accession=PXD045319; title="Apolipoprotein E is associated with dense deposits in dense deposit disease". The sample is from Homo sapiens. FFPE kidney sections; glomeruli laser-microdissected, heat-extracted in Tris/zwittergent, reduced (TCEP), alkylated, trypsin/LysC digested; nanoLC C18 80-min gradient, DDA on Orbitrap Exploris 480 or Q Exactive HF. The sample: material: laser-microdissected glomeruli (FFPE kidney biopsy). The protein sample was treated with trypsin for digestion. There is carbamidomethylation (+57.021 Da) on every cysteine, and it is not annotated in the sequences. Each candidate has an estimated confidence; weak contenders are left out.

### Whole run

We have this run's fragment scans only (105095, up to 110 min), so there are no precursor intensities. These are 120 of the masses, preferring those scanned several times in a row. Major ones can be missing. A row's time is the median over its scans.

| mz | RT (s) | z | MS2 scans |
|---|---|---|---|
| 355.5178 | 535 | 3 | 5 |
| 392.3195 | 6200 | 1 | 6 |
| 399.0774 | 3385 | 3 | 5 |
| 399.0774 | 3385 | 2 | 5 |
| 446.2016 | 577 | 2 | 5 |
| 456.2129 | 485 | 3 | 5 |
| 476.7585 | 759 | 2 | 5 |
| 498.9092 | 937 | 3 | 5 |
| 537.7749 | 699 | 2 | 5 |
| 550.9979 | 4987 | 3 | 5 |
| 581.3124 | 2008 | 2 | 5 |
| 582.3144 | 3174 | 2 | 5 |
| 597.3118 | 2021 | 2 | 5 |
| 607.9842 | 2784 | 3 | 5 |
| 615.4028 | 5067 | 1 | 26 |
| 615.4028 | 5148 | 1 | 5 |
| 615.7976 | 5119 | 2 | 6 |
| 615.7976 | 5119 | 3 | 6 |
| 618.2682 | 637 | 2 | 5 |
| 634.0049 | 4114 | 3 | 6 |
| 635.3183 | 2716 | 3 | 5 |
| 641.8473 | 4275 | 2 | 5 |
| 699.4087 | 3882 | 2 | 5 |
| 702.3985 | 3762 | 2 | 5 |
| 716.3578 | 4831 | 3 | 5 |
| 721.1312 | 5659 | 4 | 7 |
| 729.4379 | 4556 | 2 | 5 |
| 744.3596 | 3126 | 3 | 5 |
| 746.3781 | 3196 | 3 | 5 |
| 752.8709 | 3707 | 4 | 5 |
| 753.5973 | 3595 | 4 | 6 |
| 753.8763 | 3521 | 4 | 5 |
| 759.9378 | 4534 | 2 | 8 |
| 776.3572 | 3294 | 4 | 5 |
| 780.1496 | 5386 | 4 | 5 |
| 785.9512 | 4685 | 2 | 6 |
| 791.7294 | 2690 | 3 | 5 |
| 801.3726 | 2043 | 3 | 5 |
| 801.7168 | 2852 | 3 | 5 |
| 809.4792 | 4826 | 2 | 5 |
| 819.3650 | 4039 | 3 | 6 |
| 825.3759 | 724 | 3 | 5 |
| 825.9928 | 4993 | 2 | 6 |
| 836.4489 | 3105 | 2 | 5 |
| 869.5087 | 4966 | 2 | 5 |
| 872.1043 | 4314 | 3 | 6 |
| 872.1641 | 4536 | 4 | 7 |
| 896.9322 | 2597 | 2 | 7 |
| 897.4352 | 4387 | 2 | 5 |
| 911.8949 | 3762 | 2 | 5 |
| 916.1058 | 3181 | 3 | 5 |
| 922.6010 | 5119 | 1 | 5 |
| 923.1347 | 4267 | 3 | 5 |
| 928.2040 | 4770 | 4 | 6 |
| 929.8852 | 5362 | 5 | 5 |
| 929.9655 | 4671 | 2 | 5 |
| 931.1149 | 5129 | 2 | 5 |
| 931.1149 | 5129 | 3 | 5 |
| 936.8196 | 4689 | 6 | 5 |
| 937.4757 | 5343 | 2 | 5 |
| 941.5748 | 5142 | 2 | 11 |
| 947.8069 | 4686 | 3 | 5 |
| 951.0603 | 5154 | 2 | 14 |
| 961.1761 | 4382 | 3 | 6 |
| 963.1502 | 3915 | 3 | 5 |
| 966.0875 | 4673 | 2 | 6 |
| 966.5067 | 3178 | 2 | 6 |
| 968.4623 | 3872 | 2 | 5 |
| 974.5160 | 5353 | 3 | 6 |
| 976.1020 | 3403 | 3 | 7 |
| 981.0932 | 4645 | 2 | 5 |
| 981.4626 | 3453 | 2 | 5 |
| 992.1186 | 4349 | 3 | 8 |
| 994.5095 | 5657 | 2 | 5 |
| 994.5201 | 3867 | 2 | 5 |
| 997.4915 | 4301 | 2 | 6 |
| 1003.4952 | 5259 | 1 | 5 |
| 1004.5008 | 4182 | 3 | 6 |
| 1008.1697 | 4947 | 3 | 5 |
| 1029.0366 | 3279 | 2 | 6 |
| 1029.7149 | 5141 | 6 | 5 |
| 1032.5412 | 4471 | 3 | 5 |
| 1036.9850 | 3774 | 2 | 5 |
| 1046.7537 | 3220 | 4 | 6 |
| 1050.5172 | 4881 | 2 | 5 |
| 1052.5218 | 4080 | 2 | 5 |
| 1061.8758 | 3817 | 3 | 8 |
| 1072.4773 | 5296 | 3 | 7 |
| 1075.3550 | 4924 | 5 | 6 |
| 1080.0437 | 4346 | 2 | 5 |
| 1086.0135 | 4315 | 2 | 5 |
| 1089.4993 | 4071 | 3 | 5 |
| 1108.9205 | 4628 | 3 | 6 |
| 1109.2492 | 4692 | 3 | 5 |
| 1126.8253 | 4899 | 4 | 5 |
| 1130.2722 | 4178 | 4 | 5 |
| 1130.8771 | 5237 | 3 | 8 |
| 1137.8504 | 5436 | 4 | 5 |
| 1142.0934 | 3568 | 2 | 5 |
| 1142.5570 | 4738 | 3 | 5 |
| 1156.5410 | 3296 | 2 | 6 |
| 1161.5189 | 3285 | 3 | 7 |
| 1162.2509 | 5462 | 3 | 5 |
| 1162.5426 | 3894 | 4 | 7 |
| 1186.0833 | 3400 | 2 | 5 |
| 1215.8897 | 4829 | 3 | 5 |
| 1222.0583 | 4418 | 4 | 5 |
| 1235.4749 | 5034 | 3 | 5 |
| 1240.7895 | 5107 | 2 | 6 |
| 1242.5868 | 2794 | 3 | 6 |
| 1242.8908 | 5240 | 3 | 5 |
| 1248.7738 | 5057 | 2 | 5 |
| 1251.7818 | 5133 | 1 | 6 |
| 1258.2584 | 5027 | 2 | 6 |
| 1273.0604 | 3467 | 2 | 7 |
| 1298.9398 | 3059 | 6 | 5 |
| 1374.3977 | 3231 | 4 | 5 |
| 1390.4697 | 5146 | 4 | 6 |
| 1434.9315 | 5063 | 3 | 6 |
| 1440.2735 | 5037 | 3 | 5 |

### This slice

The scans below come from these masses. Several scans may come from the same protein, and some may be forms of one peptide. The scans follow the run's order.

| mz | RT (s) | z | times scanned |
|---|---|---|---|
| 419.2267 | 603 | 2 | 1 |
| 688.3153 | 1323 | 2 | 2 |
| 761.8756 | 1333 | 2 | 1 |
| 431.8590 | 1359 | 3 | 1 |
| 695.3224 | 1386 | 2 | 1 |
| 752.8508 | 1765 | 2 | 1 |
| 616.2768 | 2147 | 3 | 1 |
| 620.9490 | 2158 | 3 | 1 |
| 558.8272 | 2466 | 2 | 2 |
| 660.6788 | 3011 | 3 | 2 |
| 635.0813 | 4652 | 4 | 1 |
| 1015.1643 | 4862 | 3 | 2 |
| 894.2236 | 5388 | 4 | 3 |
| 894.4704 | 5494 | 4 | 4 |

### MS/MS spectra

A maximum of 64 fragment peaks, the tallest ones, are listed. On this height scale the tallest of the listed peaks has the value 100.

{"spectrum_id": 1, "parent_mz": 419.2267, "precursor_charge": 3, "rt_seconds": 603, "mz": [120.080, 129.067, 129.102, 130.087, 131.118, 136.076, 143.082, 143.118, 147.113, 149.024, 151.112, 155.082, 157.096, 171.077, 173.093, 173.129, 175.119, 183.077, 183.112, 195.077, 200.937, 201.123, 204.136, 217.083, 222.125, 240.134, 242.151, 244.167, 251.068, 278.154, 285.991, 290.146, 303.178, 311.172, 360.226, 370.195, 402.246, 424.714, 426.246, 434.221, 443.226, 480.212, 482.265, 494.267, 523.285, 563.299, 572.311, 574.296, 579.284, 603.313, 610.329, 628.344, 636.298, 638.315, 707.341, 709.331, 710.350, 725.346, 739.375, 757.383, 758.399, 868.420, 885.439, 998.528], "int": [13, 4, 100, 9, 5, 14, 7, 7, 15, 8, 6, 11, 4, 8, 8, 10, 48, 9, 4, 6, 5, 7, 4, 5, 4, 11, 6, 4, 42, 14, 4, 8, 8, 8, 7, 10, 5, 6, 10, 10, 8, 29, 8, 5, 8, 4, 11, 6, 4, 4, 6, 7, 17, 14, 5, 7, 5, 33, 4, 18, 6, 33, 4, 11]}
Peak annotations: y1 +R = 175.119, y3 +GA = 303.178, y8 = 885.439, y8²⁺ = 443.226, y9 +L = 998.528, y8-NH3 = 868.420, y8-H2O²⁺ = 434.221, b2-H2O = 240.134
Assignment: KELPQDLEGAR 80%; or KELQPDLEGAR 10%
These differ by one swap of neighbours.
Probable second peptide in the scan: EAGVSDMK, 2+, precursor 418.69. Ions: y1 = 147.113, y2 = 278.154, y4 = 480.212, y5 = 579.284, y6 = 636.298, y7 = 707.341

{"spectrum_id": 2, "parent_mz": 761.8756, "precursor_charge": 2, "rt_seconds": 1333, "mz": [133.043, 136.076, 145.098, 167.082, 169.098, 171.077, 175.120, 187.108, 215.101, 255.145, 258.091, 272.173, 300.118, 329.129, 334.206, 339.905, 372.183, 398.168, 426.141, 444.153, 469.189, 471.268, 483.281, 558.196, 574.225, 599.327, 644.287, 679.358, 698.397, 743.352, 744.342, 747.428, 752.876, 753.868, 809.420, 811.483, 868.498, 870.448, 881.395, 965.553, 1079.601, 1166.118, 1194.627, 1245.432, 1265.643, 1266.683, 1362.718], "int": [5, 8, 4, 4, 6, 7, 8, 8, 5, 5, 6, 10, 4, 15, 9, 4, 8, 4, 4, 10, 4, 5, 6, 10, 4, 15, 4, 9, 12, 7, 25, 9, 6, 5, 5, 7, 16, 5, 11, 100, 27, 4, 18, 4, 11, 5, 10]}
Peak annotations: y1 +R = 175.120, y2 +P = 272.173, y4 +AQ = 471.268, y5 +Q = 599.327, y6 +V = 698.397, y7 +L = 811.483, y8 +G = 868.498, y9 +P = 965.553, y9²⁺ = 483.281, y10 +N = 1079.601, y11 +D = 1194.627, y13 +PA = 1362.718, b2 +CP = 258.091, b3 +A = 329.129, b4 +D = 444.153, b5 +N = 558.196, y2-NH3 = 255.145, b4-H2O = 426.141, a1 = 133.043, p-H2O²⁺ = 752.876, int(PA) = 169.098, int(PADN) = 398.168
Assignment: CPADNPGLVQAQPR 99%

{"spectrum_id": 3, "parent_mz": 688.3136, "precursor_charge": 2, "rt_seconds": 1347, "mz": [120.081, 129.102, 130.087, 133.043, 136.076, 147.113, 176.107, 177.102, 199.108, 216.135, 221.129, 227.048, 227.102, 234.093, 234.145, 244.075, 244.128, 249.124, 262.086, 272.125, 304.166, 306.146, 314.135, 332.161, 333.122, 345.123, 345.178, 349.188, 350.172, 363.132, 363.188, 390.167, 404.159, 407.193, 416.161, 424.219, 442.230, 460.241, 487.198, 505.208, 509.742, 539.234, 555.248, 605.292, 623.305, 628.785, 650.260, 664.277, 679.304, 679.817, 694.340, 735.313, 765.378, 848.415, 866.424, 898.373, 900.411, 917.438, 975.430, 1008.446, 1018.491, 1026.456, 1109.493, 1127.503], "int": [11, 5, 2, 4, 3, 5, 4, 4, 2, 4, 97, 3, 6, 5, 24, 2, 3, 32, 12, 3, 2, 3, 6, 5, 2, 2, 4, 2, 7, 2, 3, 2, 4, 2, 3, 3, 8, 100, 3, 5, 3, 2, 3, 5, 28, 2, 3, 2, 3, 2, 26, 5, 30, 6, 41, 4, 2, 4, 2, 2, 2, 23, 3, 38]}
Peak annotations: y1 +K = 147.113, y2 +S = 234.145, y3 +E = 363.188, y4 +P = 460.241, y5 +Y = 623.305, y6 +A = 694.340, y7 +A = 765.378, y8 +T = 866.424, y9 +C = 1026.456, y10 +T = 1127.503, b2 +TF = 249.124, b3 +T = 350.172, y1-H2O = 129.102, y1-NH3 = 130.087, y2-H2O = 216.135, y3-H2O = 345.178, y4-H2O = 442.230, y5-H2O = 605.292, y8-H2O = 848.415, y9-H2O = 1008.446, y10-H2O = 1109.493, y10-H2O²⁺ = 555.248, y11-H2O²⁺ = 628.785, b3-H2O = 332.161, b6-H2O = 664.277, b7-H2O = 735.313, b8-H2O = 898.373, a2 = 221.129, p-H2O²⁺ = 679.304, int(PE-CO) = 199.108, int(PE) = 227.102, int(TC-CO) = 234.093, int(TC-H2O) = 244.075, int(TAA) = 244.128, int(TC) = 262.086, int(AAY) = 306.146, int(PES) = 314.135, int(CTA) = 333.122, int(TCT-H2O) = 345.123, int(TCT) = 363.132, int(YPE) = 390.167, int(CTAA) = 404.159, int(TAAY) = 407.193, imm. F = 120.081, imm. C(cam) = 133.043, imm. Y = 136.076
Assignment: TFTCTAAYPESK 99%

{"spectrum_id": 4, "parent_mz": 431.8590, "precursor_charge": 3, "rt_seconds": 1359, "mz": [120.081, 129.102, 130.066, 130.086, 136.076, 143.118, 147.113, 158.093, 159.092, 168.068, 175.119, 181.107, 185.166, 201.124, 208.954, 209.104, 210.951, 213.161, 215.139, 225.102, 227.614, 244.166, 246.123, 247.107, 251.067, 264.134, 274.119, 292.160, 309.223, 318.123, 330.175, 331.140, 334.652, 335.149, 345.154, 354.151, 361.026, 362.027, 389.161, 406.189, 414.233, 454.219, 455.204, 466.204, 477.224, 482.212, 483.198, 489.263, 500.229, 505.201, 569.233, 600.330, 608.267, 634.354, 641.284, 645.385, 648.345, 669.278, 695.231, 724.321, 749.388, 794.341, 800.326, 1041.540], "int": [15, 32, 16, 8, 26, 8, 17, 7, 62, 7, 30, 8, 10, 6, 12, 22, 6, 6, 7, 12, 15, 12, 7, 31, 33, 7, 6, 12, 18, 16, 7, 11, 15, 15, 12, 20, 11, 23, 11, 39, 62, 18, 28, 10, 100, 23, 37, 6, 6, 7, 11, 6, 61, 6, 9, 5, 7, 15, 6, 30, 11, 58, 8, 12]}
Peak annotations: y1 +R = 175.119, y2 +C = 335.149, y3 +A = 406.189, y4 +A = 477.224, y5 +M = 608.267, y6 +W = 794.341, y7²⁺ +H = 466.204, b4 = 500.229, y1-NH3 = 158.093, y2-NH3 = 318.123, y3-NH3 = 389.161, b2-H2O = 274.119, b3-H2O = 345.154, b4-H2O = 482.212, b4-NH3 = 483.198, b5-NH3 = 669.278, b5-H2O²⁺ = 334.652, b6-NH3 = 800.326, a2 = 264.134, int(AH-CO) = 181.107, int(AH) = 209.104, imm. Y = 136.076, imm. W = 159.092
Assignment: QYAHWMAACR 99%

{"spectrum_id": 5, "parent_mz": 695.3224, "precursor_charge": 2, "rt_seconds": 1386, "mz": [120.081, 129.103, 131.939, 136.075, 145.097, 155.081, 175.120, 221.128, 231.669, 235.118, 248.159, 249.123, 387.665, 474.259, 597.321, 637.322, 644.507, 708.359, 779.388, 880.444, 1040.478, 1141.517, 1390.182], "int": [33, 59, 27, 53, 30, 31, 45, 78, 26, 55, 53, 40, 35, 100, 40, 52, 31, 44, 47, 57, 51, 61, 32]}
Peak annotations: y4 = 474.259, y5 +Y = 637.322, y6 +A = 708.359, y7 +A = 779.388, y8 +T = 880.444, y9 +C = 1040.478, y10 +T = 1141.517, b2 +TF = 249.123, y1-H2O = 129.103, a2 = 221.128, imm. F = 120.081, imm. Y = 136.075
Assignment: TFTCTAAYPE(me)SK 50%; or TFTCTAAYPESK(me) 25%
Too few site-determining ions to place the modification firmly.

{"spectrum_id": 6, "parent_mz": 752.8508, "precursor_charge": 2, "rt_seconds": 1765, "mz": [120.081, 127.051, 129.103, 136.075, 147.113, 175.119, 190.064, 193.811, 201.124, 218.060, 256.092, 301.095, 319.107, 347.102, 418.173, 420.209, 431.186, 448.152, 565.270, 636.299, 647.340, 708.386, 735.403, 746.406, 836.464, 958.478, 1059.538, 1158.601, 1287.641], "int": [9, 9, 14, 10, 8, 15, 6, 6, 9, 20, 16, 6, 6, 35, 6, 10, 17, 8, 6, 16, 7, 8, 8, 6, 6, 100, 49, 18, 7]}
Peak annotations: y1 +K = 147.113, y4 +SGQ(deam) = 420.209, y6 +NI = 647.340, y7 +V = 746.406, y9 +PD = 958.478, y10 +T = 1059.538, y11 +V = 1158.601, y12 +E = 1287.641, b2 +GC = 218.060, b3 +E = 347.102, y1-H2O = 129.103, a2 = 190.064, a3 = 319.107, int(VT) = 201.124
Assignment: GCEVTPDVNISGQ(deam)K 90%; or GCEVTPDVN(deam)ISGQK 5%
Too few site-determining ions to place the modification firmly.

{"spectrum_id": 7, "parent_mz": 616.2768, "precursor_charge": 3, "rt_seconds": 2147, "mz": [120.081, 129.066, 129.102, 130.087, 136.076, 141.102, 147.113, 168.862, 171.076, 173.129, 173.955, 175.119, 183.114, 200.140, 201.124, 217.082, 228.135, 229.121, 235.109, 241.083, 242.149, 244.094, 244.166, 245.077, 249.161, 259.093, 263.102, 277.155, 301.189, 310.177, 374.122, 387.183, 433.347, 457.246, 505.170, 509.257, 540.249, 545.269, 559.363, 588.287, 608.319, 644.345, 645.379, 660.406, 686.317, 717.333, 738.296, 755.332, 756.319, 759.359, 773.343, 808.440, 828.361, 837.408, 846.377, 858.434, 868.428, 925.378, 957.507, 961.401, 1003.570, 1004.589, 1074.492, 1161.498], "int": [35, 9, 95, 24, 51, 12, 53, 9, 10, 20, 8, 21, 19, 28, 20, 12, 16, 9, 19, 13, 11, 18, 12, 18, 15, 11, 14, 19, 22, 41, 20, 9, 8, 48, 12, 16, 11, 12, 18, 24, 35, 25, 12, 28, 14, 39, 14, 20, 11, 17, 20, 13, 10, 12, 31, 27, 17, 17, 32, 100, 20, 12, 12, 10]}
Peak annotations: y1 +K = 147.113, y2 +Y = 310.177, y3 +F = 457.246, y4 +M = 588.287, y5 +E = 717.333, y6 +E = 846.377, y7 +D = 961.401, y8 +L = 1074.492, b2 +AK = 200.140, b6 = 686.317, b7 +S = 773.343, y1-H2O = 129.102, y1-NH3 = 130.087, y6-H2O = 828.361, b2-NH3 = 183.114, b5-NH3 = 540.249, b7-H2O = 755.332, b7-NH3 = 756.319, b8-H2O = 868.428, int(SL-CO) = 173.129, int(SL) = 201.124, int(ES) = 217.082, int(LD) = 229.121, int(EE-H2O) = 241.083, int(DQ) = 244.094, int(DE) = 245.077, int(EE) = 259.093, int(DEE) = 374.122, imm. F = 120.081, imm. Y = 136.076
Assignment: AKDQNESLDEEMFYK 99%

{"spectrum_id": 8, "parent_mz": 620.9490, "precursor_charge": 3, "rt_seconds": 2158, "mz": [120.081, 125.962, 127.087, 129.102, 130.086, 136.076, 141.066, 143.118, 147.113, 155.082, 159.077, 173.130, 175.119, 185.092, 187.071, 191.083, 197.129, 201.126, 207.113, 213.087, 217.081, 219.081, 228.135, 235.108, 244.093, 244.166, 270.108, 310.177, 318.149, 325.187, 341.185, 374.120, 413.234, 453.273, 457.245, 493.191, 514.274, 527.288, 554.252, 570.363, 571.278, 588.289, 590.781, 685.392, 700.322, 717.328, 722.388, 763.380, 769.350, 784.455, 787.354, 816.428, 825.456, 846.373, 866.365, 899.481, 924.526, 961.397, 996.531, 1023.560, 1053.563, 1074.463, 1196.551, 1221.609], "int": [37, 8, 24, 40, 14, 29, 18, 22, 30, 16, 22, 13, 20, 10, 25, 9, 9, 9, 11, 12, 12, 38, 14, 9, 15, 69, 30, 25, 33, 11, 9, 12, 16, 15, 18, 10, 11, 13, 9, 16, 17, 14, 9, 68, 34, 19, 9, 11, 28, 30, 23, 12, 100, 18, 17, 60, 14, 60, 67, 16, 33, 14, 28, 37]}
Against scan 7, the neutral mass is about 14.02 Da heavier. Recurring here: scan 7's y1, y2, y4, y5, y6 and y7. Shifted by that mass: that scan's b6 to 700.322, b7 to 787.354.
Peak annotations: y1 +K = 147.113, y2 +Y = 310.177, y4 +MF = 588.289, y5 +E = 717.328, y6 +E = 846.373, y7 +D = 961.397, y8 +L = 1074.463, b4 = 457.245, b5 +N = 571.278, b6 +E = 700.322, b7 +S = 787.354, y1-H2O = 129.102, y1-NH3 = 130.086, b2-NH3 = 197.129, b5-NH3 = 554.252, b7-H2O = 769.350, int(DEE) = 374.120, imm. F = 120.081, imm. Y = 136.076
Assignment: AK(me)DQNESLDEEMFYK 80%; or AKD(me)QNESLDEEMFYK 5%
Too few site-determining ions to place the modification firmly.

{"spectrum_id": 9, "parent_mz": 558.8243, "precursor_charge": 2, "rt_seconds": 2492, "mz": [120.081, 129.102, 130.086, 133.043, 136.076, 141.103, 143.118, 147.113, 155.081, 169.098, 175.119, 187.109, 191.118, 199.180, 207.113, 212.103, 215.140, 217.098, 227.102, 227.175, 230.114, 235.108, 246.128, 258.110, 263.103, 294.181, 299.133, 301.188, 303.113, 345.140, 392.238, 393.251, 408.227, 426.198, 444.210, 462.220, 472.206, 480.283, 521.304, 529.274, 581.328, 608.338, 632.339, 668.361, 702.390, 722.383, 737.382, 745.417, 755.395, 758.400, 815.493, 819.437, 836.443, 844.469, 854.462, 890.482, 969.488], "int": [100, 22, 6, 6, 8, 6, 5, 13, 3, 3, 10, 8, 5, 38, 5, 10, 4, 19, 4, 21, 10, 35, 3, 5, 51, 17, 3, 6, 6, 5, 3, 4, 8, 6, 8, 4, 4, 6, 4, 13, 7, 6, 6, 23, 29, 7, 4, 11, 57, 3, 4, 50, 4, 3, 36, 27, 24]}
Peak annotations: y1 +K = 147.113, y4 +GFG = 408.227, y5 +I = 521.304, y6 +S = 608.338, y7 +N = 722.383, y8 +P = 819.437, y9 +A = 890.482, b2 +II = 227.175, y1-H2O = 129.102, y1-NH3 = 130.086, y2-NH3 = 187.109, a2 = 199.180, int(PNS) = 299.133, imm. F = 120.081
Assignment: IIAPNSIGFGK 99%
Probable second peptide in the scan: FDVSSTSVFK, 2+, precursor 558.78. Ions: b2 = 263.103, y2 = 294.181, y3 = 393.251, y4 = 480.283, y5 = 581.328, y6 = 668.361, y7 = 755.395, y8 = 854.462, y9 = 969.488

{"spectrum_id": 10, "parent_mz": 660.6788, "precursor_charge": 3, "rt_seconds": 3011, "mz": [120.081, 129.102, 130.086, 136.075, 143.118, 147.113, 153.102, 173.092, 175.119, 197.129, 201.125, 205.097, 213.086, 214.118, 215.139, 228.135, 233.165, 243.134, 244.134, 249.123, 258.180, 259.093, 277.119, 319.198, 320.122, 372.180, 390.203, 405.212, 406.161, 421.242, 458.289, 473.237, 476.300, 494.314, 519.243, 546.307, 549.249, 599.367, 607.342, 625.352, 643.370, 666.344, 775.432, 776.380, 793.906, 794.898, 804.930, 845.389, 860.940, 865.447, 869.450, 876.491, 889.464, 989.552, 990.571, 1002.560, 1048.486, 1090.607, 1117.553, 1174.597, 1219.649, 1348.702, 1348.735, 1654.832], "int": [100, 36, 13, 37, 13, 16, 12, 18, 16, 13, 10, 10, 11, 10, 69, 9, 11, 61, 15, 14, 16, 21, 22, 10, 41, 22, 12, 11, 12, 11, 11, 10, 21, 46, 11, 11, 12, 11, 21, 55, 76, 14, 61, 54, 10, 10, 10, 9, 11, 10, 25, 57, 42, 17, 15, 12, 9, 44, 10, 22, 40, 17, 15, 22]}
Peak annotations: -
Assignment: unknown

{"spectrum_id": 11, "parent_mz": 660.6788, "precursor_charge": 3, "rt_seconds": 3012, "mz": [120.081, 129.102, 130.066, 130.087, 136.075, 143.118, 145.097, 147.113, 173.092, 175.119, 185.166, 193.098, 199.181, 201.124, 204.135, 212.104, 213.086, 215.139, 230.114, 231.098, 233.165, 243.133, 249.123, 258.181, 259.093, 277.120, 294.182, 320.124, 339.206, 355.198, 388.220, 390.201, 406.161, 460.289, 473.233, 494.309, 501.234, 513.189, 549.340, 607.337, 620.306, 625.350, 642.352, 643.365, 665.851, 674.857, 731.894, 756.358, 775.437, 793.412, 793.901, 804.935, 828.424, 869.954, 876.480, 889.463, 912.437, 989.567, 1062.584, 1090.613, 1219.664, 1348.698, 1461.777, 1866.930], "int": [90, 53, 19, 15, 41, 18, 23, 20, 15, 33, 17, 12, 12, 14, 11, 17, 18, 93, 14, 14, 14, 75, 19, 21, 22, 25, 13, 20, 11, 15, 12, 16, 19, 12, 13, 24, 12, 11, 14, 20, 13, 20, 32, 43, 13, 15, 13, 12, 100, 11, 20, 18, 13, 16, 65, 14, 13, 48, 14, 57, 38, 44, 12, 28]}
Peak annotations: y1 +K = 147.113, y4 +K(me)YP = 549.340, y6 +PE = 775.437, y6²⁺ = 388.220, y7 +T = 876.480, y8 +L = 989.567, y9 +T = 1090.613, y10 +E = 1219.664, y11 +E = 1348.698, y11²⁺ = 674.857, y12 +L = 1461.777, y13²⁺ +F = 804.935, y15 +EE = 1866.930, b2 +IE = 243.133, y1-H2O = 129.102, y1-NH3 = 130.087, y3-NH3 = 390.201, y11-H2O²⁺ = 665.851, b4-H2O = 501.234, a2 = 215.139, int(ET-H2O) = 213.086, int(ET) = 231.098, int(EF-CO) = 249.123, int(EE) = 259.093, int(EF) = 277.120, int(EEF) = 406.161, imm. F = 120.081, imm. Y = 136.075
Assignment: IEEFLEETLTPEK(me)YPK 60%

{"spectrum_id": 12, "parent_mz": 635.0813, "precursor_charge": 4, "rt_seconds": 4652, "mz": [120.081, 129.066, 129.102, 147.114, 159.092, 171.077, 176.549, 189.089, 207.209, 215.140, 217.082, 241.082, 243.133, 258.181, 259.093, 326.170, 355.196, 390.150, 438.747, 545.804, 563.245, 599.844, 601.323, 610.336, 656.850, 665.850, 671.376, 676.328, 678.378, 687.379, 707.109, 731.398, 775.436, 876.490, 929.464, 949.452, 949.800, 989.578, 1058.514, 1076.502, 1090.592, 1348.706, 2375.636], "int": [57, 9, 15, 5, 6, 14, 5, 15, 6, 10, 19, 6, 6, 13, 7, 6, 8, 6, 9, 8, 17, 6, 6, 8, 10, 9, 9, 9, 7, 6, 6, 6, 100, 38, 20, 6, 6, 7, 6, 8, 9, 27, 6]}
Peak annotations: y1 +K = 147.114, y5 = 678.378, y6 +P = 775.436, y7 +T = 876.490, y7²⁺ = 438.747, y8 +L = 989.578, y9²⁺ +T = 545.804, y10²⁺ +E = 610.336, y11 +E = 1348.706, y12²⁺ +L = 731.398, b2 +TD = 217.082, b6 = 671.376, b8 +EE = 929.464, y1-H2O = 129.102, y10-H2O²⁺ = 601.323, y11-H2O²⁺ = 665.850, b9-H2O = 1058.514, a2 = 189.089, int(TL) = 215.140, int(EE-H2O) = 241.082, int(EE) = 259.093, imm. F = 120.081
Assignment: TDVNKIEEFLEETLTPEK(me)YPK 50%; or TDVNKIEEFLEETLTPE(me)KYPK 15%
Too few site-determining ions to place the modification firmly.

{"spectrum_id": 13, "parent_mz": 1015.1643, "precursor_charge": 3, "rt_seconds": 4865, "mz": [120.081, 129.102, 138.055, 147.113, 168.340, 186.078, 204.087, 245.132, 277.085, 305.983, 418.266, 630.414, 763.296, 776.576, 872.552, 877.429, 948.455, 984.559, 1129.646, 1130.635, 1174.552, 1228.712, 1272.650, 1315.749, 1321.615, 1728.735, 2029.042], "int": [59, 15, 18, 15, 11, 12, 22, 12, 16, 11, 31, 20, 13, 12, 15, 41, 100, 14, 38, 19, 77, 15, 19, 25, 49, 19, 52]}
Peak annotations: y1 +K = 147.113, y4 +TGI = 418.266, y6 +LV = 630.414, y8 +EI = 872.552, y10 +EQ = 1129.646, y11 +V = 1228.712, y12 +S = 1315.749, b8 = 877.429, b9 +A = 948.455, b11 +PE = 1174.552, b12 +F = 1321.615, b15 +M(ox)EM = 1728.735, y1-H2O = 129.102, int(M(ox)E) = 277.085, imm. F = 120.081
Assignment: (pyro)-QFAPIHAEAPEFM(ox)EMSVEQEILVTGIK 55%; or (pyro)-QFAPIHAEAPEFMEM(ox)SVEQEILVTGIK 35%
Too few site-determining ions to place the modification firmly.

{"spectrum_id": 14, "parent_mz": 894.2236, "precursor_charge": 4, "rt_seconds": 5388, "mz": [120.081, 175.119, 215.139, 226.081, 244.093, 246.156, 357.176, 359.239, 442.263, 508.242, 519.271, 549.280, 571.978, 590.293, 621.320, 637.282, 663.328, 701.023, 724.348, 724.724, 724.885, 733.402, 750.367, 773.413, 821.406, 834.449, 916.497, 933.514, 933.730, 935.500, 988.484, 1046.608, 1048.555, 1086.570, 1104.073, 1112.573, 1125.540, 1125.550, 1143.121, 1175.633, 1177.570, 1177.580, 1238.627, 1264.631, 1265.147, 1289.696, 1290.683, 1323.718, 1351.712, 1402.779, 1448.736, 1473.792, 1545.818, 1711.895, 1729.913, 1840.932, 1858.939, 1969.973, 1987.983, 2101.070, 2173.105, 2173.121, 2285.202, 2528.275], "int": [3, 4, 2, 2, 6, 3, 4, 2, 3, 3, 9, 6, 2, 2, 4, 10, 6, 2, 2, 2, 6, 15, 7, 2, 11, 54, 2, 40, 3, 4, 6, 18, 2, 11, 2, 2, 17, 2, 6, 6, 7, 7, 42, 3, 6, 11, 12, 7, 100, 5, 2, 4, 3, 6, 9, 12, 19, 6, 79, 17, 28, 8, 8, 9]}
Peak annotations: y1 +R = 175.119, y2 +A = 246.156, y3 +L = 359.239, y4 +C = 519.271, y6 +LT = 733.402, y7 +T = 834.449, y8 +V = 933.514, y9 +L = 1046.608, y10 +E = 1175.633, y11 +N = 1289.696, y12 +L = 1402.779, y13 +A = 1473.792, b6 = 663.328, b9 +PEV = 988.484, b10 +H = 1125.540, b11 +L = 1238.627, b12 +L = 1351.712, b13²⁺ +P = 724.885, b14 +P = 1545.818, b14²⁺ = 773.413, b16 +PS = 1729.913, b17 +E = 1858.939, b18 +E = 1987.983, b19 +L = 2101.070, b19³⁺ = 701.023, b20²⁺ +A = 1086.570, b21 +L = 2285.202, b23 +NE = 2528.275, b23²⁺ = 1264.631, y8-NH3 = 916.497, b16-H2O = 1711.895, b17-H2O = 1840.932, b18-H2O = 1969.973, a12 = 1323.718, int(TL) = 215.139, int(NE-H2O) = 226.081, int(NE) = 244.093, int(LNE) = 357.176, int(PPPSE) = 508.242, int(PPPSEE) = 637.282, imm. F = 120.081
Assignment: SGNTFRPEVHLLPPPSEELALNELVTLTCLAR 99%

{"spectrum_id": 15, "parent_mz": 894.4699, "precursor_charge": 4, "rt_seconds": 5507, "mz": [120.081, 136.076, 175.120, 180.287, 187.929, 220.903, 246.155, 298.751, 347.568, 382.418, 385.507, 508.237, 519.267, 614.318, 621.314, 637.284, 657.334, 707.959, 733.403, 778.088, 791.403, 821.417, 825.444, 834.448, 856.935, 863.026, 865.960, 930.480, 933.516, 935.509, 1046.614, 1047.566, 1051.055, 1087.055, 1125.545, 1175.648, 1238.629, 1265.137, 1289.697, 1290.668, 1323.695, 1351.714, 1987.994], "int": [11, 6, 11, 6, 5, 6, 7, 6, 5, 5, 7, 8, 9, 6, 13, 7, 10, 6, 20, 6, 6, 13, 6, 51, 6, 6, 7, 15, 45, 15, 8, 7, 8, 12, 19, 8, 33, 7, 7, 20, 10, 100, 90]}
Peak annotations: y1 +R = 175.120, y2 +A = 246.155, y4 +CL = 519.267, y6 +LT = 733.403, y7 +T = 834.448, y8 +V = 933.516, y9 +L = 1046.614, y10 +E = 1175.648, y11 +N(deam) = 1290.668, b10 = 1125.545, b11 +L = 1238.629, b12 +L = 1351.714, b18 = 1987.994, b19²⁺ +L = 1051.055, b23²⁺ = 1265.137, b16-NH3²⁺ = 856.935, int(PPPSE) = 508.237, int(PPPSEE) = 637.284, imm. F = 120.081
Assignment: SGNTFRPEVHLLPPPSEELALN(deam)ELVTLTCLAR 35%

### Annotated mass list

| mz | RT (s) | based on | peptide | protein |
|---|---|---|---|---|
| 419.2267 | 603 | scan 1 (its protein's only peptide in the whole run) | KELPQDLEGAR (uncertain) | TRIO, if the peptide is right (rests on one peptide) |
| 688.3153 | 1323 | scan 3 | TFTCTAAYPESK | IGHA1 |
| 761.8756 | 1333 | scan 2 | CPADNPGLVQAQPR | TNS3 |
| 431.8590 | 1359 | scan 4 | QYAHWMAACR | FERMT2 |
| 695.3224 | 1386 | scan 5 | TFTCTAAYPE(me)SK (only a guess) | IGHA1, if the peptide is right |
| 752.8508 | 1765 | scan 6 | GCEVTPDVNISGQ(deam)K (site uncertain) | FERMT2 |
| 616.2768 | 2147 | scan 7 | AKDQNESLDEEMFYK | FERMT2 |
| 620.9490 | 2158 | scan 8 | AK(me)DQNESLDEEMFYK (site uncertain) | FERMT2 |
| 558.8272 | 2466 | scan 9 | IIAPNSIGFGK | TGFBR3 |
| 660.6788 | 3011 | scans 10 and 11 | IEEFLEETLTPEK(me)YPK (uncertain) | CLIC5, if the peptide is right |
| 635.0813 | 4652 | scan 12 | TDVNKIEEFLEETLTPEK(me)YPK (uncertain) | CLIC5, if the peptide is right |
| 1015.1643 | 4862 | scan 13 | (pyro)-QFAPIHAEAPEFM(ox)EMSVEQEILVTGIK (site uncertain) | ATP5F1B |
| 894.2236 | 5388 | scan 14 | SGNTFRPEVHLLPPPSEELALNELVTLTCLAR | IGHA1 (or a close relative) |
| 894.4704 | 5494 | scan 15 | SGNTFRPEVHLLPPPSEELALN(deam)ELVTLTCLAR (only a guess) | IGHA1 (or a close relative), if the peptide is right |

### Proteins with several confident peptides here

- Scans 3 and 14: 2 peptides of Immunoglobulin heavy constant alpha 1 (IGHA1, P01876). These scans cover residues 201-212 and 222-253 of its 398 residues. 1 of the peptides could also come from a close relative. Scans 5 and 15 may belong here too.
- Scans 4, 6, 7 and 8: 3 peptides of Fermitin family homolog 2 (FERMT2, Q96AC1). These scans cover residues 425-438, 463-472 and 660-674 of its 680 residues.